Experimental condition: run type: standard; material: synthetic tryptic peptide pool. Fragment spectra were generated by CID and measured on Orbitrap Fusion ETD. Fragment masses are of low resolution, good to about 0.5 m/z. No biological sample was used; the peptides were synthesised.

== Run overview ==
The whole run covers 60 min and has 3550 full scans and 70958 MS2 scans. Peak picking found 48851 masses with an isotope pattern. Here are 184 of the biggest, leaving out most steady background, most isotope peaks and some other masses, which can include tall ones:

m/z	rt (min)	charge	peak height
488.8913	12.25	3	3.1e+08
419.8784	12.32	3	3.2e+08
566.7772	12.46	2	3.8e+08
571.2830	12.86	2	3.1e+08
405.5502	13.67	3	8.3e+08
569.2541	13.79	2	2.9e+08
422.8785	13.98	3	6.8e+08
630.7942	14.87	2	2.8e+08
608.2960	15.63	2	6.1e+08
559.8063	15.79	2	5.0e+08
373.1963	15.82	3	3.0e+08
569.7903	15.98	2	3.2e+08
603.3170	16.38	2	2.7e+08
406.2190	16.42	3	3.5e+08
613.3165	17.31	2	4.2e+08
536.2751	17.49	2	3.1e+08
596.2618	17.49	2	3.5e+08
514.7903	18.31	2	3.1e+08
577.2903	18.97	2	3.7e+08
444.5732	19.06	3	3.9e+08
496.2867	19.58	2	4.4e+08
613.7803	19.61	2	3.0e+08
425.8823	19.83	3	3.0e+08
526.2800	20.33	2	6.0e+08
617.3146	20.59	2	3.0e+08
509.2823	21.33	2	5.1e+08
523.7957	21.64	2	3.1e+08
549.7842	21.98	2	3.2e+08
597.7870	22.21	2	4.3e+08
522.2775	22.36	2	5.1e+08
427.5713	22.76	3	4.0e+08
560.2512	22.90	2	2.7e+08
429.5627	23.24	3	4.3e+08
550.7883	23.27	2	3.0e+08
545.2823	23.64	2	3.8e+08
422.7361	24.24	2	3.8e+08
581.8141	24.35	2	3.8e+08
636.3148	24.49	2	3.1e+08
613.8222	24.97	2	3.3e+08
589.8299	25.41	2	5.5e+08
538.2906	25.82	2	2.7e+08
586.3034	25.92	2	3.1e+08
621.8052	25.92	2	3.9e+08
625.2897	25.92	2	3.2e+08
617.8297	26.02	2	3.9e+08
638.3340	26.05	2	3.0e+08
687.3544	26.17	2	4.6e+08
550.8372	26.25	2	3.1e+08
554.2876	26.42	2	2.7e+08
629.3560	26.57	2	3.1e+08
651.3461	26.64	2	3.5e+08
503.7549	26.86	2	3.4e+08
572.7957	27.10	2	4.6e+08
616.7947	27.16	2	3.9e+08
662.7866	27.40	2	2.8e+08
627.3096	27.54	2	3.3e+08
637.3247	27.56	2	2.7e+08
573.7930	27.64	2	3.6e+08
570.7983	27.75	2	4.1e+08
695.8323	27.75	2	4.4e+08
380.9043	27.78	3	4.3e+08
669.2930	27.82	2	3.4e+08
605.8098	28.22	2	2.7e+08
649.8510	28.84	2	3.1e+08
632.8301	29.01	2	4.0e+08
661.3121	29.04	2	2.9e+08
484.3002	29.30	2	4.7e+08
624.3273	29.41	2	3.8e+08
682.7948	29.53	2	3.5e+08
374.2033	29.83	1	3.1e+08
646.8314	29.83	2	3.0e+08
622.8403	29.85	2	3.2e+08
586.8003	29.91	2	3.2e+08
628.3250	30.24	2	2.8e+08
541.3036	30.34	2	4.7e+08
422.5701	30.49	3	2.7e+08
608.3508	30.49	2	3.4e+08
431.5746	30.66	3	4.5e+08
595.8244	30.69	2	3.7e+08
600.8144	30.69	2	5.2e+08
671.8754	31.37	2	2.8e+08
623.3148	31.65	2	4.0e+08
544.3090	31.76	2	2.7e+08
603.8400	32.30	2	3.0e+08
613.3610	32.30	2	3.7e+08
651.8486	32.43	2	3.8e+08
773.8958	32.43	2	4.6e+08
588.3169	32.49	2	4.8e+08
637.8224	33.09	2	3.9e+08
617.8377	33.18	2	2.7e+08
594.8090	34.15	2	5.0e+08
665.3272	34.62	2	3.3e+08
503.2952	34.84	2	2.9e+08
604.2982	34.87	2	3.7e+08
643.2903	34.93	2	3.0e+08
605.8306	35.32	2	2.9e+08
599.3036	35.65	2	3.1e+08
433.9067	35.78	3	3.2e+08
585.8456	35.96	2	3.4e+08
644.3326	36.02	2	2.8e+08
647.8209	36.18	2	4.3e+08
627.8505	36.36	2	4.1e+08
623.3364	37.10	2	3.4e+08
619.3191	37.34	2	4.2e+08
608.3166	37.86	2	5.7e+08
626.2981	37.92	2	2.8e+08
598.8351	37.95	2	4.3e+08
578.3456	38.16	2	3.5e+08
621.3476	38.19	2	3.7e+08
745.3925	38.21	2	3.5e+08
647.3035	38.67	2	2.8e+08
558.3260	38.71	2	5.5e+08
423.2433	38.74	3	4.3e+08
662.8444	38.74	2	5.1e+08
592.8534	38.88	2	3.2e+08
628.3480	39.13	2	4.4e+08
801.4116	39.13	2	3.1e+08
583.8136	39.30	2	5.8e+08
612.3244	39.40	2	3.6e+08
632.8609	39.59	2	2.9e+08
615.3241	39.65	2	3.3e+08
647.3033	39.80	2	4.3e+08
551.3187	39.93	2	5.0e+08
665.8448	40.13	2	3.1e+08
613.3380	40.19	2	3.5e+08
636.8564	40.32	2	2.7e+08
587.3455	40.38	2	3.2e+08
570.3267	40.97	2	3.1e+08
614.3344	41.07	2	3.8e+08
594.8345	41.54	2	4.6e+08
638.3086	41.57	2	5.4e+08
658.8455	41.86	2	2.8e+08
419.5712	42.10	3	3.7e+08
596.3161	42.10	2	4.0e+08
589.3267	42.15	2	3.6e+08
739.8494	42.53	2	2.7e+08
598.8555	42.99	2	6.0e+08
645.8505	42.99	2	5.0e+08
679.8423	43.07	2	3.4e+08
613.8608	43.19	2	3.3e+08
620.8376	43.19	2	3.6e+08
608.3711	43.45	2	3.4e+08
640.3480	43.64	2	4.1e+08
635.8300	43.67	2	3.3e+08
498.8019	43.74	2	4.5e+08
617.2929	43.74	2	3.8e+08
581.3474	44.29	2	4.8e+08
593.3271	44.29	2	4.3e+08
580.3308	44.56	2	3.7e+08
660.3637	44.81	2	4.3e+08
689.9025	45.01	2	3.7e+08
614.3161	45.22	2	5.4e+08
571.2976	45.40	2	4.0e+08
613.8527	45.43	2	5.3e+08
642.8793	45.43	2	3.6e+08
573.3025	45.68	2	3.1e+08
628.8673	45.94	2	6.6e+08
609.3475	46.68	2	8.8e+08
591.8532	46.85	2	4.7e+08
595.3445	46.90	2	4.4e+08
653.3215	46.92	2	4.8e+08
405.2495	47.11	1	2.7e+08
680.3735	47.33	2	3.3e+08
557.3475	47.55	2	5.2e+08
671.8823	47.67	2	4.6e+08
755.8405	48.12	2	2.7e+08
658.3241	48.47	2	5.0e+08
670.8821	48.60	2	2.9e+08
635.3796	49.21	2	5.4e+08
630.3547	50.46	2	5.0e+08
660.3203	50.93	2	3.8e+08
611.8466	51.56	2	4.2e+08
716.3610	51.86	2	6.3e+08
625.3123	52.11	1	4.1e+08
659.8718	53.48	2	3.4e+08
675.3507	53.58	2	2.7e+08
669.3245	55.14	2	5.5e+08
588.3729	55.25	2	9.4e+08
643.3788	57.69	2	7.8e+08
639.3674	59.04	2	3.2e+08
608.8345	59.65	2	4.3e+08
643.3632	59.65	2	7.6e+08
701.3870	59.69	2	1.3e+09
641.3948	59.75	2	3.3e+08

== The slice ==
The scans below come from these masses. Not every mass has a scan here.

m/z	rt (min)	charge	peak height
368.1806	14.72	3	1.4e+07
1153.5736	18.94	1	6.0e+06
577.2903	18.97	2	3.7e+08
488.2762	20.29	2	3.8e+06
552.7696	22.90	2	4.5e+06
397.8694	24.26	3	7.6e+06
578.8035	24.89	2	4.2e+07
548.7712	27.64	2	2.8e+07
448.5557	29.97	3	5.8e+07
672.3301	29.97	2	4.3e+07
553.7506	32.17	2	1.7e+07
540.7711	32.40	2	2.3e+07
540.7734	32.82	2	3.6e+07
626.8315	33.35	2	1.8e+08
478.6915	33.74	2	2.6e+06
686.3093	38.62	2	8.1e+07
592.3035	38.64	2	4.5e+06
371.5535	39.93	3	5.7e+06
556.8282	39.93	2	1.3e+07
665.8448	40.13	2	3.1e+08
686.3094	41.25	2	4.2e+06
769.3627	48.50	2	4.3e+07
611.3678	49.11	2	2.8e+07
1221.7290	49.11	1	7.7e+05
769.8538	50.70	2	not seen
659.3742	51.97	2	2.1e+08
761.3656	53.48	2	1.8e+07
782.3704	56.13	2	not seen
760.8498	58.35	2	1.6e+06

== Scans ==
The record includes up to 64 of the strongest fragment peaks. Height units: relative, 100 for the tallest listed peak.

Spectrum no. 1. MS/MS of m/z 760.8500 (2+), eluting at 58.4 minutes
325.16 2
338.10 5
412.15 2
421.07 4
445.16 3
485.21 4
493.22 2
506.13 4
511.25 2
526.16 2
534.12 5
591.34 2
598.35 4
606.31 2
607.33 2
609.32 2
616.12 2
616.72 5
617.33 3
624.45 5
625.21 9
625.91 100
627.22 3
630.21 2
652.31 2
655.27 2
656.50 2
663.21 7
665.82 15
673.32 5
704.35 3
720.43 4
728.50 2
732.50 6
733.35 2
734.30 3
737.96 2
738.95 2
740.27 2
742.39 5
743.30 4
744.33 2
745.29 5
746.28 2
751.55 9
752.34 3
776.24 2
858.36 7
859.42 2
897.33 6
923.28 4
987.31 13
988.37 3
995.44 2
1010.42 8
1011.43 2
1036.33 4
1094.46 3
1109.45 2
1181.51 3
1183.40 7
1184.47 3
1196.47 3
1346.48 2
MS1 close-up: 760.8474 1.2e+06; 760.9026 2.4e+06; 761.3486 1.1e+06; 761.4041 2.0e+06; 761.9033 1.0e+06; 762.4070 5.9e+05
Matches:
* C[Pyro-carbamidomethyl]YNIELM[Oxidation]LFYR, probability 0.70
Labelled peaks: {"987.31": "y7", "751.55": "precursor-H2O^2", "858.36": "y6", "663.21": "b5", "1183.40": "b9", "534.12": "b4", "338.10": "y2", "745.29": "y5", "485.21": "y3", "598.35": "y4", "923.28": "b7", "506.13": "a4", "1036.33": "b8", "421.07": "b3", "988.37": "y7+i", "1196.47": "y9-H2O", "1184.47": "b9+i", "746.28": "y5+i", "776.24": "b6", "859.42": "y6+i", "1346.48": "b10"}

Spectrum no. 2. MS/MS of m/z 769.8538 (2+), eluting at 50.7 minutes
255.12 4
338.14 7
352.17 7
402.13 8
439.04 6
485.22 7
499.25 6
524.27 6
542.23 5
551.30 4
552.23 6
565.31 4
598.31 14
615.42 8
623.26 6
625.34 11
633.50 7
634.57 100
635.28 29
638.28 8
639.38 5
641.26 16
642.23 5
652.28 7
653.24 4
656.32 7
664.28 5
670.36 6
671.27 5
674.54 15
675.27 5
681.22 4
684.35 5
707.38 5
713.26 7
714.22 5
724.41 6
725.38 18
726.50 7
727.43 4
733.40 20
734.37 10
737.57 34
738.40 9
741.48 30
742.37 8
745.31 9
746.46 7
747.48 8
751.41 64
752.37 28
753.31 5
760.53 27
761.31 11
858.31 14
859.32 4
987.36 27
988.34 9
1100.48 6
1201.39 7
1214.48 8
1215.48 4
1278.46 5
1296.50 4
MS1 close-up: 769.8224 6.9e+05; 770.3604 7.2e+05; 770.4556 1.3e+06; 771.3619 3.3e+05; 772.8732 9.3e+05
Matches:
* C[Carbamidomethyl]YN[Deamidated]IELM[Oxidation]LFYR, probability 0.98
Labelled peaks: {"760.53": "precursor-H2O^2", "987.36": "y7", "598.31": "y4", "858.31": "y6", "745.31": "y5", "988.34": "y7+i", "1201.39": "b9", "485.22": "y3", "338.14": "y2", "439.04": "b3", "552.23": "b4", "1100.48": "y8", "524.27": "a4", "664.28": "b5-NH3", "681.22": "b5", "859.32": "y6+i"}

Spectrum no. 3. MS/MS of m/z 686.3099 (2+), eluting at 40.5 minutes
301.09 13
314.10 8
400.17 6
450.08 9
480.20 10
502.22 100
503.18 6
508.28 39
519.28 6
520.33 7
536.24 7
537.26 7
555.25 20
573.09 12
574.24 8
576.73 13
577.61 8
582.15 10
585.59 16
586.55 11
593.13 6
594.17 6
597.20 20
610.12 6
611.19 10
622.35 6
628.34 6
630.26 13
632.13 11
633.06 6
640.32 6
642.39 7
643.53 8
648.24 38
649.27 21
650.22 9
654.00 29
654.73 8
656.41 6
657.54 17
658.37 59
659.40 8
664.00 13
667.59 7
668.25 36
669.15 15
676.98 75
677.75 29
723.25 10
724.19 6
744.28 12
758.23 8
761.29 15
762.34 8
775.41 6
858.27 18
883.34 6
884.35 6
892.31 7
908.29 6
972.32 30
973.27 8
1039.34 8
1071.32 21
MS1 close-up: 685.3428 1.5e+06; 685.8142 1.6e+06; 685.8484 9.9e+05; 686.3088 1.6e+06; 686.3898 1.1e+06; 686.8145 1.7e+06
Matches:
* SNVVNNFFC[Carbamidomethyl]DR, probability 0.99
Labelled peaks: {"676.98": "precursor-H2O^2", "972.32": "y7", "1071.32": "y8", "597.20": "y4", "858.27": "y6", "301.09": "b3", "744.28": "y5", "611.19": "b6-NH3", "450.08": "y3", "758.23": "b7-NH3", "973.27": "y7+i", "536.24": "y8^2", "400.17": "b4", "775.41": "b7", "628.34": "b6"}

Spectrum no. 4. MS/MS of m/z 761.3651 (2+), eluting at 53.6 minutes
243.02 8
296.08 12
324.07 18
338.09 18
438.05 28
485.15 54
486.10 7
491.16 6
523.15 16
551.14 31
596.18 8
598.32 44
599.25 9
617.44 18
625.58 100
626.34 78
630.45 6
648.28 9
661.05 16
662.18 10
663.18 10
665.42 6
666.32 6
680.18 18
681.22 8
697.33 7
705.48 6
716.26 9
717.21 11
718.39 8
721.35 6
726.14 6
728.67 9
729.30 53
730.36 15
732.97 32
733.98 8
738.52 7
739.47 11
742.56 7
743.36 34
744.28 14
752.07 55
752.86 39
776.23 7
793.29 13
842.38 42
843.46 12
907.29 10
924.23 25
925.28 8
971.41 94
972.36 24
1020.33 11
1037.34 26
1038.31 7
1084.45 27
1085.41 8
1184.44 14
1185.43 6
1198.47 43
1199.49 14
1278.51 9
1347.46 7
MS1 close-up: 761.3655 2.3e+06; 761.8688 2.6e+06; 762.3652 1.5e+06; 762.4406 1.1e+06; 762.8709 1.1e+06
Against scan 2, this peptide measures about 16.98 Da lighter. Shared peaks include scan 2's y2, y3 and y4. Shifted by that mass: scan 2's b9 to 1184.44.
Matches:
* C[Carbamidomethyl]YNIELMLFYR, probability 0.99
Labelled peaks: {"971.41": "y7", "752.07": "precursor-H2O^2", "485.15": "y3", "729.30": "y5", "598.32": "y4", "1198.47": "y9", "842.38": "y6", "551.14": "b4", "438.05": "b3", "1084.45": "y8", "1037.34": "b8", "924.23": "b7", "972.36": "y7+i", "338.09": "y2", "680.18": "b5", "324.07": "b2", "523.15": "a4", "730.36": "y5+i", "1184.44": "b9", "1199.49": "y9+i", "793.29": "b6", "296.08": "a2", "843.46": "y6+i", "1020.33": "b8-NH3", "663.18": "b5-NH3", "907.29": "b7-NH3", "599.25": "y4+i", "1085.41": "y8+i", "925.28": "b7+i", "1347.46": "b10", "776.23": "b6-NH3", "1038.31": "b8+i", "1185.43": "b9+i"}

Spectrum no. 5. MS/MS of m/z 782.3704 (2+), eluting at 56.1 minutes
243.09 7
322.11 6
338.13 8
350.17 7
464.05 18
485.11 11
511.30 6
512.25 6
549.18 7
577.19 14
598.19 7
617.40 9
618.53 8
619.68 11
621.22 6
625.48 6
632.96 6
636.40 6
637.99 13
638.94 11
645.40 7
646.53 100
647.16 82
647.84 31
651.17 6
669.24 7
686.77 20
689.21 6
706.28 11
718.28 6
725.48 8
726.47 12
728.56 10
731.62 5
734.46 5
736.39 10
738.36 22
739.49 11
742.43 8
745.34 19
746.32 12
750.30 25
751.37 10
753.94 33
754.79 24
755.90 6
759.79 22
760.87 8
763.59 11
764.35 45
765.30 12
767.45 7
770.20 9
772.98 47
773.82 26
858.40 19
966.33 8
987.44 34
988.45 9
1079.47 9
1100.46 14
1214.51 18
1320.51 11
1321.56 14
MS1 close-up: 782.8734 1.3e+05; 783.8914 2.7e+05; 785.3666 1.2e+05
Relative to scan 2, the neutral mass is about 25.03 Da heavier. Recurring here: scan 2's y2, y3, y4, y5, y6, y7 and y8. Shifted by that mass: scan 2's b3 to 464.05, b4 to 577.19, b5 to 706.28.
Matches:
* [Delta:H(2)C(2)]-C[Carbamidomethyl]YNIELM[Oxidation]LFYR, probability 0.85
Labelled peaks: {"772.98": "precursor-H2O^2", "987.44": "y7", "858.40": "y6", "745.34": "y5", "464.05": "b3", "1214.51": "y9", "1100.46": "y8", "577.19": "b4", "746.32": "y5+i", "706.28": "b5", "485.11": "y3", "1079.47": "b8", "988.45": "y7+i", "338.13": "y2", "966.33": "b7", "549.18": "a4", "350.17": "b2", "598.19": "y4", "322.11": "a2", "689.21": "b5-NH3"}

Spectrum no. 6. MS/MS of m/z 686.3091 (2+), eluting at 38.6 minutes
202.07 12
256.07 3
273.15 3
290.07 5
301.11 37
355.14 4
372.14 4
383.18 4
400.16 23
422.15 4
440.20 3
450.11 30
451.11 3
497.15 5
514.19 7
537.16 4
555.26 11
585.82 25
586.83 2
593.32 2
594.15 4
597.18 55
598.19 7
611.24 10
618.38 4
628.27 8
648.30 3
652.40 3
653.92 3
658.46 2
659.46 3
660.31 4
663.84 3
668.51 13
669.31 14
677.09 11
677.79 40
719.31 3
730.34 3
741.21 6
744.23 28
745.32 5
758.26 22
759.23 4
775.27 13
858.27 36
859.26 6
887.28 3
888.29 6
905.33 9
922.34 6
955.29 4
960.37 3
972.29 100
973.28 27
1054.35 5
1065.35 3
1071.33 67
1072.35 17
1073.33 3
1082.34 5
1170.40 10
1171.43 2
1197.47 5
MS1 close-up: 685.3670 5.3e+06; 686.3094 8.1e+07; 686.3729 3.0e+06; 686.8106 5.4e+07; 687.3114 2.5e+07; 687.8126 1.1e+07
The same precursor as scan 3, but 2 min earlier. Shared peaks include scan 3's b6, b7, y3, y4, y5, y6, y7 and y8.
Matches:
* SNVVNNFFC[Carbamidomethyl]DR, probability 0.99
Labelled peaks: {"972.29": "y7", "1071.33": "y8", "597.18": "y4", "301.11": "b3", "858.27": "y6", "450.11": "y3", "744.23": "y5", "973.28": "y7+i", "585.82": "y9^2", "400.16": "b4", "758.26": "b7-NH3", "1072.35": "y8+i", "775.27": "b7", "202.07": "b2", "677.09": "precursor-H2O^2", "611.24": "b6-NH3", "1170.40": "y9", "905.33": "b8-NH3", "628.27": "b6", "598.19": "y4+i", "514.19": "b5", "859.26": "y6+i", "922.34": "b8", "290.07": "y2", "1082.34": "b9", "497.15": "b5-NH3", "1197.47": "b10", "745.32": "y5+i", "372.14": "a4", "383.18": "b4-NH3", "759.23": "b7-NH3+i", "955.29": "y7-NH3", "1065.35": "b9-NH3", "451.11": "y3+i", "1171.43": "y9+i"}

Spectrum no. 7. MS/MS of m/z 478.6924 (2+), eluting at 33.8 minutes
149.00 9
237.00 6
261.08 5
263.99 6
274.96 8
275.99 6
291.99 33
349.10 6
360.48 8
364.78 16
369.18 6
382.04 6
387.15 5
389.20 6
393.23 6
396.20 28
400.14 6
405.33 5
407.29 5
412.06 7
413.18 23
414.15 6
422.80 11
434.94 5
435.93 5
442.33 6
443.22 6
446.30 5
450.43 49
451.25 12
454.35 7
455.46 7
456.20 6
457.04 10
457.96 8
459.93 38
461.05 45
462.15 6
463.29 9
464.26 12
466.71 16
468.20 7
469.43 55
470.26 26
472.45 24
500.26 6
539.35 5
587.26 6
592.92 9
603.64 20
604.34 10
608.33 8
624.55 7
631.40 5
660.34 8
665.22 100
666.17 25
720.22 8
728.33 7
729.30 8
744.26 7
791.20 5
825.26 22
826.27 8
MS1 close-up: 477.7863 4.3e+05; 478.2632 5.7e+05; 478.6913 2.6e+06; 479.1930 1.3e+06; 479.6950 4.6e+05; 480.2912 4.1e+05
Matches:
* MC[Carbamidomethyl]GFSHAF, probability 0.99
Labelled peaks: {"665.22": "y6", "469.43": "precursor-H2O^2", "461.05": "y4", "291.99": "b2", "396.20": "b7^2", "666.17": "y6+i", "413.18": "y7^2", "825.26": "y7", "149.00": "y1-NH3", "274.96": "b2-NH3", "720.22": "b6", "826.27": "y7+i", "462.15": "y4+i", "443.22": "y4-H2O", "263.99": "a2", "349.10": "b3", "237.00": "y2", "791.20": "b7"}

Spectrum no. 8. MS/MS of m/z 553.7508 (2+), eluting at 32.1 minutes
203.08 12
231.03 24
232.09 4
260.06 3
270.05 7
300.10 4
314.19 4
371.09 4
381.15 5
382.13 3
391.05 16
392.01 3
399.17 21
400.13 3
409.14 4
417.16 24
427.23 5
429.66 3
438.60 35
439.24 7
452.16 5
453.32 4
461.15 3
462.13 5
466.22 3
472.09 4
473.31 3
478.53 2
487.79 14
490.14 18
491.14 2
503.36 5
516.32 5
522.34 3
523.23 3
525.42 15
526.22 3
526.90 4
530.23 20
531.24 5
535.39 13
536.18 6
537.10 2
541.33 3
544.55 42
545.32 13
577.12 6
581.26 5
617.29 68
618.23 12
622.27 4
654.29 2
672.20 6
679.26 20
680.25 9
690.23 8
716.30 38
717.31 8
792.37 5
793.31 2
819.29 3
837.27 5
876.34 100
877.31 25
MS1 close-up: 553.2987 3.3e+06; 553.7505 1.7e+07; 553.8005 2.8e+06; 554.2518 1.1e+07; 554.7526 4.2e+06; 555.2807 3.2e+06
Matches:
* TEC[Carbamidomethyl]VSLFHGG, probability 0.99
Labelled peaks: {"876.34": "y8", "617.29": "y6", "544.55": "precursor-H2O^2", "716.30": "y7", "438.60": "y8^2", "877.31": "y8+i", "231.03": "b2", "417.16": "y4", "399.17": "y4-H2O", "530.23": "y5", "490.14": "b4", "391.05": "b3", "487.79": "b8^2", "618.23": "y6+i", "203.08": "a2", "717.31": "y7+i", "690.23": "b6", "270.05": "y3", "672.20": "b6-H2O", "577.12": "b5", "462.13": "a4", "531.24": "y5+i", "837.27": "b7", "472.09": "b4-H2O", "392.01": "b3+i", "819.29": "b7-H2O", "491.14": "b4+i"}

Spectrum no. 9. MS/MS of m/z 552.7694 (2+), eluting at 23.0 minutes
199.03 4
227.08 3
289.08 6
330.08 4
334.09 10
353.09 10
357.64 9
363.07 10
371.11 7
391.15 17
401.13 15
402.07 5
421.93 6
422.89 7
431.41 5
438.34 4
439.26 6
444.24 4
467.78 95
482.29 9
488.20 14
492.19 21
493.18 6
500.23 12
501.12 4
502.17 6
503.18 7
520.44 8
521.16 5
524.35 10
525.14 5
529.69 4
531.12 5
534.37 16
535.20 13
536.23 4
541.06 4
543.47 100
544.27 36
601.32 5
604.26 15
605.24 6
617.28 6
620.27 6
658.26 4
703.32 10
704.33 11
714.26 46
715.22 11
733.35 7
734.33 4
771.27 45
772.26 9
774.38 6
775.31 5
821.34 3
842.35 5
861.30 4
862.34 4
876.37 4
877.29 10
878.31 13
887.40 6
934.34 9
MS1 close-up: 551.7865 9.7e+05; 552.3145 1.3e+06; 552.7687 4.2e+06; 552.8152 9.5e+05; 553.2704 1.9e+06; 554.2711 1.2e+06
Matches:
* LGYGPESPER, probability 0.99
Labelled peaks: {"543.47": "precursor-H2O^2", "467.78": "y8^2", "714.26": "y6", "771.27": "y7", "391.15": "b4", "401.13": "y3", "488.20": "y4 or b5", "715.22": "y6+i", "704.33": "b7", "363.07": "a4", "334.09": "b3", "772.26": "y7+i", "934.34": "y8", "357.64": "y6^2", "402.07": "y3+i"}

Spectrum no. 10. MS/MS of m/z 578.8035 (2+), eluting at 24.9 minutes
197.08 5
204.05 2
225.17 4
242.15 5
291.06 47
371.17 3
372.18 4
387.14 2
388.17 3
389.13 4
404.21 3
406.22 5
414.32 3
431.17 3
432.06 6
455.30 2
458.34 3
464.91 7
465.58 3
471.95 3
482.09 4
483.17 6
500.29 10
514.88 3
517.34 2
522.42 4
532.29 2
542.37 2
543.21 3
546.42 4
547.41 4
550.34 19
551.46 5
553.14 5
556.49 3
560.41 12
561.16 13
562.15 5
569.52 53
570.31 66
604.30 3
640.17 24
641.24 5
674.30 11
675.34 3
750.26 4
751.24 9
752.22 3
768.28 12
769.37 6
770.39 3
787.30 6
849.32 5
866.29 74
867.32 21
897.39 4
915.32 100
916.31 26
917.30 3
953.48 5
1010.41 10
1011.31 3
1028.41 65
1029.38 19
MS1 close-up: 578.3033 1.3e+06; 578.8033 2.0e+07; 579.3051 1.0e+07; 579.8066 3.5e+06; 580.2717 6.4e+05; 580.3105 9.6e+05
Matches:
* KIFQSFDSGK, probability 0.99
Labelled peaks: {"915.32": "y8", "866.29": "b7", "1028.41": "y9", "569.52": "precursor-H2O^2", "291.06": "y3", "916.31": "y8+i", "640.17": "y6", "867.32": "b7+i", "1029.38": "y9+i", "768.28": "y7", "1010.41": "b9", "500.29": "b4-NH3", "751.24": "b6 or y7-NH3", "769.37": "y7+i", "849.32": "b7-NH3", "242.15": "b2", "953.48": "b8", "406.22": "y4", "641.24": "y6+i", "553.14": "y5", "225.17": "b2-NH3", "750.26": "y7-H2O", "389.13": "b3", "897.39": "y8-H2O", "372.18": "b3-NH3", "371.17": "b3-H2O", "604.30": "b5", "388.17": "y4-H2O", "517.34": "b4", "204.05": "y2"}

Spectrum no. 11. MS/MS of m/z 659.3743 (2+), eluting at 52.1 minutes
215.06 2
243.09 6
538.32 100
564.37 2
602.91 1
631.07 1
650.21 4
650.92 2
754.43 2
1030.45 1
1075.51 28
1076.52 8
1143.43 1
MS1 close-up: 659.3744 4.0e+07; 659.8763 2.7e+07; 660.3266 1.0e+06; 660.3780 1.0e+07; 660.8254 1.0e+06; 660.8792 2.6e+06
Matches:
* LEPSDIVYLIR, probability 0.99
Labelled peaks: {"538.32": "y9^2", "1075.51": "y9", "1076.52": "y9+i", "243.09": "b2", "650.21": "precursor-H2O^2", "564.37": "y4", "215.06": "a2", "754.43": "b7", "1143.43": "b10", "1030.45": "b9"}

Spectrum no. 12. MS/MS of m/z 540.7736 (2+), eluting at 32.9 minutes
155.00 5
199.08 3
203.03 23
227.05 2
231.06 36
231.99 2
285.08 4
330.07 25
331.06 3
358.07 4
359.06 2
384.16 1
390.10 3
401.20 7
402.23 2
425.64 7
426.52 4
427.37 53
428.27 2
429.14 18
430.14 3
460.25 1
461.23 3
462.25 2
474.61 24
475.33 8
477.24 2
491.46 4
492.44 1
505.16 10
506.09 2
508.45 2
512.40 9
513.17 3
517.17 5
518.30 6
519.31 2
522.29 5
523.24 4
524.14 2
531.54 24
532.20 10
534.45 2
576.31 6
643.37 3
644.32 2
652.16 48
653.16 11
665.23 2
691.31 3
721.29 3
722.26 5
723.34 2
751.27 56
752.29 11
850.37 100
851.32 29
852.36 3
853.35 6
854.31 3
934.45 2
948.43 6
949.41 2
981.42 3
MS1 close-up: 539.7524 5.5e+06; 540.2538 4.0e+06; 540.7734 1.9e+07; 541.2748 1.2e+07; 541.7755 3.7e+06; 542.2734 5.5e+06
Matches:
* VMVVFDNEK, probability 0.99
Labelled peaks: {"850.37": "y7", "751.27": "y6", "652.16": "y5", "231.06": "b2", "851.32": "y7+i", "330.07": "b3", "531.54": "precursor-H2O^2", "203.03": "a2", "429.14": "b4", "752.29": "y6+i", "653.16": "y5+i", "505.16": "y4", "401.20": "a4", "425.64": "y7^2", "576.31": "b5", "390.10": "y3", "981.42": "y8", "430.14": "b4+i", "691.31": "b6", "506.09": "y4+i"}

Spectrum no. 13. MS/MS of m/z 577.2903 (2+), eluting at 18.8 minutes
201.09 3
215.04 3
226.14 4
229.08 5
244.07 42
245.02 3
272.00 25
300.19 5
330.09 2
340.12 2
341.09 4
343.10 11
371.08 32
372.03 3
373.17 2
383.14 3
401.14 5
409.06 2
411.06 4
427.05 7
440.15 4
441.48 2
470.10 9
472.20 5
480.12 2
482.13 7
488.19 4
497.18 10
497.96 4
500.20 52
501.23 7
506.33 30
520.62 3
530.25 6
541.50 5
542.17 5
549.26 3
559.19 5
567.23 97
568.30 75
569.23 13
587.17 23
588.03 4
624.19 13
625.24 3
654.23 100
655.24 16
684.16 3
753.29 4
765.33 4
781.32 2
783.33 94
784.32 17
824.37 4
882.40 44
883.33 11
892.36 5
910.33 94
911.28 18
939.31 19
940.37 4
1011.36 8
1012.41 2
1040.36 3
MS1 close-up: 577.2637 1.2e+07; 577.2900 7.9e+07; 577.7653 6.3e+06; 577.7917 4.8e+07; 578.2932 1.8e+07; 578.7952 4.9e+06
Matches:
* AAEVESPPEPK, probability 0.99
Labelled peaks: {"654.23": "y6", "567.23": "y5", "783.33": "y7", "910.33": "b9", "500.20": "b5", "882.40": "y8", "244.07": "y2 or a3", "371.08": "b4", "506.33": "y9^2", "272.00": "b3", "587.17": "b6", "911.28": "b9+i", "784.32": "y7+i", "655.24": "y6+i", "343.10": "a4", "883.33": "y8+i", "497.18": "y9-H2O^2", "470.10": "y4", "1011.36": "y9", "501.23": "b5+i", "482.13": "b5-H2O", "559.19": "a6", "892.36": "b9-H2O", "753.29": "a8", "226.14": "y2-H2O", "765.33": "y7-H2O", "588.03": "b6+i", "549.26": "y5-H2O", "372.03": "b4+i", "684.16": "b7", "781.32": "b8", "373.17": "y3", "1012.41": "y9+i"}

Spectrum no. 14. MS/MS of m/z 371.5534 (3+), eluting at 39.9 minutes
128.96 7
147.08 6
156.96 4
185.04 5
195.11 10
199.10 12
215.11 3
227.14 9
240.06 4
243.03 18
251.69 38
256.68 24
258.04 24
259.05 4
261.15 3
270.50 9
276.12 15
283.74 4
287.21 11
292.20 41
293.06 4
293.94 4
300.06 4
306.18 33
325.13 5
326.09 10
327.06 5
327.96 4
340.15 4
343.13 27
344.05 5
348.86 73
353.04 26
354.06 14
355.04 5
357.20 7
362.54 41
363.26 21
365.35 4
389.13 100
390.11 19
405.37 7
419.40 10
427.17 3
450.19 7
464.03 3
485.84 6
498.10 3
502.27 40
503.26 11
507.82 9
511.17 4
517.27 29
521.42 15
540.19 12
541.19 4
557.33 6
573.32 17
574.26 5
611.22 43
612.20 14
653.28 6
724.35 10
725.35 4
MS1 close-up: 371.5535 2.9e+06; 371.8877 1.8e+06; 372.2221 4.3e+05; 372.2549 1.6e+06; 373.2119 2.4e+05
Matches:
* AAHLFALLEK, probability 0.99
Labelled peaks: {"389.13": "y3", "611.22": "b6", "362.54": "b7^2", "502.27": "y4", "251.69": "y4^2", "306.18": "b6^2", "258.04": "y2-H2O", "390.11": "y3+i", "573.32": "y5", "521.42": "y9^2", "276.12": "y2", "612.20": "b6+i", "540.19": "b5", "287.21": "y5^2", "503.26": "y4+i", "195.11": "y3^2", "724.35": "b7", "419.40": "b8^2", "270.50": "b5^2", "485.84": "y8^2", "147.08": "y1", "574.26": "y5+i", "725.35": "b7+i", "541.19": "b5+i"}

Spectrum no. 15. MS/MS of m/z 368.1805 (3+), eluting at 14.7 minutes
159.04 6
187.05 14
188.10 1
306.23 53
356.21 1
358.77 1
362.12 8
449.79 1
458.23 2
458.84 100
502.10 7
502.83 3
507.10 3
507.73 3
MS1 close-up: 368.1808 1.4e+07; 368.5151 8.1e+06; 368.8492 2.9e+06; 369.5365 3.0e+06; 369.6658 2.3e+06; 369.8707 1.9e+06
Matches:
* VSPSSEGHFR, probability 0.55
Labelled peaks: {"458.84": "y8^2", "306.23": "y8^3", "187.05": "b2", "362.12": "precursor-H2O^3", "502.10": "y9^2", "159.04": "a2", "458.23": "b5"}

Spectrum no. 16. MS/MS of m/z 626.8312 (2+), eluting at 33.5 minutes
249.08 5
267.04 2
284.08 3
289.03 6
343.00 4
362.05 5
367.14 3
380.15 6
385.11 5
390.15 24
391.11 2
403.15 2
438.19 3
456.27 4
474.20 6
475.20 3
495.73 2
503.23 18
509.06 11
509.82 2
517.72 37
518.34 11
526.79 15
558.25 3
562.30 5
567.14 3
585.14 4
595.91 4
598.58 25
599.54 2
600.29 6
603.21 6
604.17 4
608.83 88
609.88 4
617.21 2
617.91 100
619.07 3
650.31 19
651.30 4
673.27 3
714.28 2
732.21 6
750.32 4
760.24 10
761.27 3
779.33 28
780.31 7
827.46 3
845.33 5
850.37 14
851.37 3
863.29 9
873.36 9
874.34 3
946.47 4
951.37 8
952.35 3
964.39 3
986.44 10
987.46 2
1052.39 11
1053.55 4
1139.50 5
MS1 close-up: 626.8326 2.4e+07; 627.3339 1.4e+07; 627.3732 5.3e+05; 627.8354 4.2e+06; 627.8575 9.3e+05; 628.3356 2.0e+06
Matches:
* ISTTAEFLTNR, probability 0.99
Labelled peaks: {"617.91": "precursor-H2O^2", "517.72": "y9-H2O^2", "779.33": "y6", "390.15": "y3", "650.31": "y5", "503.23": "y4", "526.79": "y9^2", "850.37": "y7", "1052.39": "y9", "863.29": "b8", "951.37": "y8", "780.31": "y6+i", "603.21": "b6", "289.03": "y2", "474.20": "b5", "732.21": "b7-H2O", "845.33": "b8-H2O", "1139.50": "y10", "385.11": "b4-H2O", "946.47": "b9-H2O", "456.27": "b5-H2O", "1053.55": "y9+i", "750.32": "b7", "651.30": "y5+i", "585.14": "b6-H2O", "952.35": "y8+i", "851.37": "y7+i", "964.39": "b9", "284.08": "b3-H2O", "403.15": "b4", "391.11": "y3+i"}

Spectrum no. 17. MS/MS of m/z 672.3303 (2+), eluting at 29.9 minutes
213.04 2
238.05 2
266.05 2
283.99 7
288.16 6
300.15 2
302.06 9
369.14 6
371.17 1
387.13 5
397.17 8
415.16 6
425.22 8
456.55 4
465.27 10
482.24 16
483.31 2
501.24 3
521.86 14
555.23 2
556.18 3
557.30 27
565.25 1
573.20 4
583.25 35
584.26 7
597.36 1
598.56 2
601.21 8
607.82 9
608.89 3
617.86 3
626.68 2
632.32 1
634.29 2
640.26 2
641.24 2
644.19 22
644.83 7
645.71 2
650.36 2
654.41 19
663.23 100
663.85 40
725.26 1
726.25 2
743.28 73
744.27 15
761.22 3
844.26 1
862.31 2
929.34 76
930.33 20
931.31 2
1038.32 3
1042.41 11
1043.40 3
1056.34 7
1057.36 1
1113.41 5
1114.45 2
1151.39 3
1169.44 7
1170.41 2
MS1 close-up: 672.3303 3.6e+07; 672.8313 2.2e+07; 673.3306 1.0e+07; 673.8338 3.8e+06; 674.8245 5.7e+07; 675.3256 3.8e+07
Matches:
* ETALWC[Carbamidomethyl]TGHIR, probability 0.99
Labelled peaks: {"663.23": "precursor-H2O^2", "929.34": "y7", "743.28": "y6", "583.25": "y5", "557.30": "y9^2", "930.33": "y7+i", "482.24": "y4", "744.27": "y6+i", "521.86": "y8^2", "1042.41": "y8", "465.27": "y7^2 or y4-NH3", "607.82": "y10^2", "302.06": "b3", "397.17": "b4-H2O", "425.22": "y3", "601.21": "b5", "283.99": "b3-H2O", "1056.34": "b9", "1169.44": "b10", "584.26": "y5+i", "288.16": "y2", "415.16": "b4", "1113.41": "y9", "387.13": "a4", "573.20": "a5", "1151.39": "b10-H2O", "1043.40": "y8+i", "761.22": "b6", "1038.32": "b9-H2O", "1170.41": "b10+i", "213.04": "b2-H2O", "1114.45": "y9+i", "862.31": "b7", "483.31": "y4+i", "844.26": "b7-H2O", "725.26": "y6-H2O", "1057.36": "b9+i", "565.25": "y5-H2O"}

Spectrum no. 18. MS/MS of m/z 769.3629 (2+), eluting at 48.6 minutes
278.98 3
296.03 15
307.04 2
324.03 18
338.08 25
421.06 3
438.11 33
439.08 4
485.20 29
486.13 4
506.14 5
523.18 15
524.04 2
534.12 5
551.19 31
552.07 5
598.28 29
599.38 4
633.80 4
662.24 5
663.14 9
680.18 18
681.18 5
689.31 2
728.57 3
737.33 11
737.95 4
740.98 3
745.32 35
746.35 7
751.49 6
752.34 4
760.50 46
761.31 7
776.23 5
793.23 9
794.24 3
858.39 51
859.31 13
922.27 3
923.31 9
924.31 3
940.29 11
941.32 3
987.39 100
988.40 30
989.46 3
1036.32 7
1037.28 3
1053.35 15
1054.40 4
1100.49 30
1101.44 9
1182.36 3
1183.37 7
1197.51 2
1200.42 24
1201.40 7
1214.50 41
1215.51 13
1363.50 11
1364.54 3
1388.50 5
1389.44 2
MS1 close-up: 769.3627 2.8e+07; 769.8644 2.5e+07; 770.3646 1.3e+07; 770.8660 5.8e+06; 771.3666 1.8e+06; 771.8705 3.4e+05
Compared with scan 2, the neutral mass is about 0.98 Da lighter. Shared peaks include scan 2's y2, y3, y4, y5, y6, y7 and y8.
Matches:
* C[Carbamidomethyl]YNIELM[Oxidation]LFYR, probability 0.99
Labelled peaks: {"987.39": "y7", "858.39": "y6", "760.50": "precursor-H2O^2", "1214.50": "y9", "745.32": "y5", "438.11": "b3", "551.19": "b4", "1100.49": "y8", "988.40": "y7+i", "485.20": "y3", "598.28": "y4", "338.08": "y2", "1200.42": "b9", "680.18": "b5", "324.03": "b2", "296.03": "a2", "523.18": "a4", "1053.35": "b8", "1215.51": "y9+i", "859.31": "y6+i", "1363.50": "b10", "940.29": "b7", "793.23": "b6", "1101.44": "y8+i", "663.14": "b5-NH3", "923.31": "b7-NH3", "1201.40": "b9+i", "746.35": "y5+i", "1036.32": "b8-NH3", "1183.37": "b9-NH3", "552.07": "b4+i", "534.12": "b4-NH3", "776.23": "b6-NH3", "681.18": "b5+i", "662.24": "b5-H2O", "439.08": "b3+i", "599.38": "y4+i", "486.13": "y3+i", "1054.40": "b8+i", "1364.54": "b10+i", "421.06": "b3-NH3", "794.24": "b6+i", "924.31": "b7-NH3+i", "922.27": "b7-H2O", "1182.36": "b9-H2O", "1037.28": "b8-NH3+i", "941.32": "b7+i", "689.31": "y10^2", "1197.51": "y9-NH3"}

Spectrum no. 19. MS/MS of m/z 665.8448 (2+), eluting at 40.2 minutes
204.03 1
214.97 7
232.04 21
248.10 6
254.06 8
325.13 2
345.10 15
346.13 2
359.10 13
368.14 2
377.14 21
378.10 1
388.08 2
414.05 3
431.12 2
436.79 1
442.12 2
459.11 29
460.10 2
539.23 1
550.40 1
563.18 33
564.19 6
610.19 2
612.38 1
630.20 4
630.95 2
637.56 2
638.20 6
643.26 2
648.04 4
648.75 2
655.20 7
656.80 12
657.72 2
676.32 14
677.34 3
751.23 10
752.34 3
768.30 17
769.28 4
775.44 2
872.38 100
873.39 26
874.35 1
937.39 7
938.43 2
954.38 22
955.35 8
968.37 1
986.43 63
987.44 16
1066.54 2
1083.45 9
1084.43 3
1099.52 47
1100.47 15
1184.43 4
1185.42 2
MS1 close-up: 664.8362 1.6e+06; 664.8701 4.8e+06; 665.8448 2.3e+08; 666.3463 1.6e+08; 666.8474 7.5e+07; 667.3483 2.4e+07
Matches:
* AC[Carbamidomethyl]LNPVLWETK, probability 0.99
Labelled peaks: {"872.38": "y7", "986.43": "y8", "1099.52": "y9", "563.18": "y4", "459.11": "b4", "873.39": "y7+i", "954.38": "b8", "232.04": "b2", "377.14": "y3", "768.30": "b7", "987.44": "y8+i", "345.10": "b3", "1100.47": "y9+i", "676.32": "y5", "359.10": "y3-H2O", "656.80": "precursor-H2O^2", "751.23": "b7-NH3", "1083.45": "b9", "955.35": "b8+i", "937.39": "b8-NH3", "655.20": "b6", "214.97": "b2-NH3", "638.20": "b6-NH3", "564.19": "y4+i", "248.10": "y2", "630.20": "y10^2", "1184.43": "b10", "769.28": "b7+i", "677.34": "y5+i", "752.34": "b7-NH3+i", "1084.43": "b9+i", "460.10": "b4+i", "775.44": "y6", "1185.42": "b10+i", "1066.54": "b9-NH3", "938.43": "b8-NH3+i", "442.12": "b4-NH3", "378.10": "y3+i", "204.03": "a2"}

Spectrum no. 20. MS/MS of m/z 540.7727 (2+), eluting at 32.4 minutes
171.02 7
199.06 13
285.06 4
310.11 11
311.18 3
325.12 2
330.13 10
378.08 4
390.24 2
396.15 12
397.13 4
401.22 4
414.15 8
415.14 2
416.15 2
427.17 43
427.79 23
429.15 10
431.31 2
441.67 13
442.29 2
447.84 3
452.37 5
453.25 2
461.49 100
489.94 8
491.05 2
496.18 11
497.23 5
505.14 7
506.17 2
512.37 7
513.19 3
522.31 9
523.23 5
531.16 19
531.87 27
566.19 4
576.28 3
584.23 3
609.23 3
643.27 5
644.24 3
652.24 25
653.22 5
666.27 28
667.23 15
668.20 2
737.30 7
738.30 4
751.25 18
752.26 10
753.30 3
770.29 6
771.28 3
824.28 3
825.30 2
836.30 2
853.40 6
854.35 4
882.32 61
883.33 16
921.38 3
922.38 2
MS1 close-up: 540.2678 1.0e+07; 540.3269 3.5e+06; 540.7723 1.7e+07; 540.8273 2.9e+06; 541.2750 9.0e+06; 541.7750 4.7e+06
Matches:
* VVMVFDNEK, probability 0.50
* VMVVFDNEK, probability 0.10
Two adjacent residues could be the other way round.
Labelled peaks (first sequence): {"882.32": "y7", "531.87": "precursor-H2O^2", "652.24": "y5", "751.25": "y6", "883.33": "y7+i", "199.06": "b2", "441.67": "y7^2", "752.26": "y6+i", "330.13": "b3", "429.15": "b4", "171.02": "a2", "505.14": "y4", "653.22": "y5+i", "401.22": "a4", "576.28": "b5", "506.17": "y4+i"}

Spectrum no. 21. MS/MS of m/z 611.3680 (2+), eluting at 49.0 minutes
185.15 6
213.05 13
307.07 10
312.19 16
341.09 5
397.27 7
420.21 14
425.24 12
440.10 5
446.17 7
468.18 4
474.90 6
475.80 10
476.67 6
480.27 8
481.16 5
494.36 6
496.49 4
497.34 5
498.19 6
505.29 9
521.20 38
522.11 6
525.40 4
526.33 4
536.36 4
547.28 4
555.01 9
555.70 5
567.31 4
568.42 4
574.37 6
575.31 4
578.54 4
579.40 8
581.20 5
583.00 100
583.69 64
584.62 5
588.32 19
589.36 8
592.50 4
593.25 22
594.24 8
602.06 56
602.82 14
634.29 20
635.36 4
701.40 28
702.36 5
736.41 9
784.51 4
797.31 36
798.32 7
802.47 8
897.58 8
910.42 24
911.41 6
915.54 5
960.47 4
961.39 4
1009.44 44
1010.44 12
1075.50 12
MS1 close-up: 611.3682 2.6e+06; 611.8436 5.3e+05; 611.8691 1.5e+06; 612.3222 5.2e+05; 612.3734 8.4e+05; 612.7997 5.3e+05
Matches:
* VIVLYLTLC[Carbamidomethyl]K, probability 0.99
Labelled peaks: {"602.06": "precursor-H2O^2", "1009.44": "y8", "521.20": "y4", "797.31": "y6", "701.40": "b6", "910.42": "y7", "634.29": "y5", "588.32": "b5", "312.19": "b3", "420.21": "y3", "213.05": "b2", "1075.50": "b9", "425.24": "b4", "1010.44": "y8+i", "307.07": "y2", "505.29": "y8^2", "802.47": "b7", "589.36": "b5+i", "897.58": "b8-H2O", "397.27": "a4", "798.32": "y6+i", "522.11": "y4+i", "185.15": "a2", "911.41": "y7+i", "915.54": "b8", "702.36": "b6+i", "635.36": "y5+i", "784.51": "b7-H2O"}

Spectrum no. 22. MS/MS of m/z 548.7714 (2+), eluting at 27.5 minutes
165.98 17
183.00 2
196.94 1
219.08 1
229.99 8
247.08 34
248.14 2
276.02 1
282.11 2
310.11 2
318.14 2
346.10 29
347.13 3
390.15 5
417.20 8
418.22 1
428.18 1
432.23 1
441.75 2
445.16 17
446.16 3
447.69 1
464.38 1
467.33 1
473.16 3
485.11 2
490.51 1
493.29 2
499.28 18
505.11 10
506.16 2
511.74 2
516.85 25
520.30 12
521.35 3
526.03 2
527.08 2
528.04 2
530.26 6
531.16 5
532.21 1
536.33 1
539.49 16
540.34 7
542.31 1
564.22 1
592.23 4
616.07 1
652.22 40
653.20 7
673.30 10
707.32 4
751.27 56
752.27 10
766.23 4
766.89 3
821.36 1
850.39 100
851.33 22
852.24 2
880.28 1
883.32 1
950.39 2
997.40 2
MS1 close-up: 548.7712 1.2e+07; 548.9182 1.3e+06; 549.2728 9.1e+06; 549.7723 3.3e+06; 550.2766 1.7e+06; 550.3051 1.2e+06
Against scan 12, this peptide measures about 16.00 Da heavier. Shared peaks include scan 12's y3, y4, y5, y6 and y7. Shifted by that mass: scan 12's b2 to 247.08, b3 to 346.10, b4 to 445.16, b5 to 592.23, b6 to 707.32.
Matches:
* VM[Oxidation]VVFDNEK, probability 0.99
Labelled peaks: {"850.39": "y7", "751.27": "y6", "652.22": "y5", "247.08": "b2", "346.10": "b3", "851.33": "y7+i", "499.28": "y8^2", "445.16": "b4", "539.49": "precursor-H2O^2", "752.27": "y6+i", "505.11": "y4", "229.99": "b2-NH3", "653.20": "y5+i", "390.15": "y3", "592.23": "b5", "707.32": "b6", "446.16": "b4+i", "997.40": "y8", "506.16": "y4+i"}

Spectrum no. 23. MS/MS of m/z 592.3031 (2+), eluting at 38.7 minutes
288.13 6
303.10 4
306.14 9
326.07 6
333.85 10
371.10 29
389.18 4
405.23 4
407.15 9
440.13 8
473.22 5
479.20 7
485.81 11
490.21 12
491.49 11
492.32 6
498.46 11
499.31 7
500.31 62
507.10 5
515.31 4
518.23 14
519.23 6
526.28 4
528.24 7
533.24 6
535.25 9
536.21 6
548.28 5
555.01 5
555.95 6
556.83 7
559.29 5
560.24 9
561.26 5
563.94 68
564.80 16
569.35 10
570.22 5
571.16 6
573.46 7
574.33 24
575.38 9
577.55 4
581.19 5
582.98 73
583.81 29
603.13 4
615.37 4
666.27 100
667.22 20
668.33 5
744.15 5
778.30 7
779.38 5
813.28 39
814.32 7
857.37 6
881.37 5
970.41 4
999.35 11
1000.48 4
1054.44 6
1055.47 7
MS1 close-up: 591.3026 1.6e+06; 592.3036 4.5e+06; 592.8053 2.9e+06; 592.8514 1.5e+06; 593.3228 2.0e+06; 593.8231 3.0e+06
Matches:
* ALWFPEHQR, probability 0.99
Labelled peaks: {"666.27": "y5", "582.98": "precursor-H2O^2", "500.31": "y7^2", "813.28": "y6", "371.10": "b3", "667.22": "y5+i", "518.23": "b4", "490.21": "a4", "999.35": "y7", "569.35": "y4", "333.85": "y5^2", "407.15": "y6^2", "440.13": "y3", "814.32": "y6+i", "519.23": "b4+i", "881.37": "b7", "303.10": "y2", "615.37": "b5", "1000.48": "y7+i"}

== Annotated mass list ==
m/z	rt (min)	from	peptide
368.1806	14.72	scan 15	VSPSSEGHFR (uncertain)
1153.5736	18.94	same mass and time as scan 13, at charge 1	AAEVESPPEPK
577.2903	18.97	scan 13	AAEVESPPEPK
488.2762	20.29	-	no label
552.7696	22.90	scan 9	LGYGPESPER
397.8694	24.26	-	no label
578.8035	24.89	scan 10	KIFQSFDSGK
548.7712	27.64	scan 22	VM[Oxidation]VVFDNEK
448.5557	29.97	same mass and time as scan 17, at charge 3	ETALWC[Carbamidomethyl]TGHIR
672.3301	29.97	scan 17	ETALWC[Carbamidomethyl]TGHIR
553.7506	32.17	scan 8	TEC[Carbamidomethyl]VSLFHGG
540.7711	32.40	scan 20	VVMVFDNEK (uncertain)
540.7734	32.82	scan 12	VMVVFDNEK
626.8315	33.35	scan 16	ISTTAEFLTNR
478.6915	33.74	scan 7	MC[Carbamidomethyl]GFSHAF
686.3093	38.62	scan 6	SNVVNNFFC[Carbamidomethyl]DR
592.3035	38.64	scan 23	ALWFPEHQR
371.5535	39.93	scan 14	AAHLFALLEK
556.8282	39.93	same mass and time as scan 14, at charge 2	AAHLFALLEK
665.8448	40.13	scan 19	AC[Carbamidomethyl]LNPVLWETK
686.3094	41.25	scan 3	SNVVNNFFC[Carbamidomethyl]DR
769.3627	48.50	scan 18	C[Carbamidomethyl]YNIELM[Oxidation]LFYR
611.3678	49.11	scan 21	VIVLYLTLC[Carbamidomethyl]K
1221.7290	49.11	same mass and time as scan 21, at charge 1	VIVLYLTLC[Carbamidomethyl]K
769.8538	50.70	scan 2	C[Carbamidomethyl]YN[Deamidated]IELM[Oxidation]LFYR
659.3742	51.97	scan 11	LEPSDIVYLIR
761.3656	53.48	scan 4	C[Carbamidomethyl]YNIELMLFYR
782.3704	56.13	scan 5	[Delta:H(2)C(2)]-C[Carbamidomethyl]YNIELM[Oxidation]LFYR
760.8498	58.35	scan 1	C[Pyro-carbamidomethyl]YNIELM[Oxidation]LFYR (uncertain)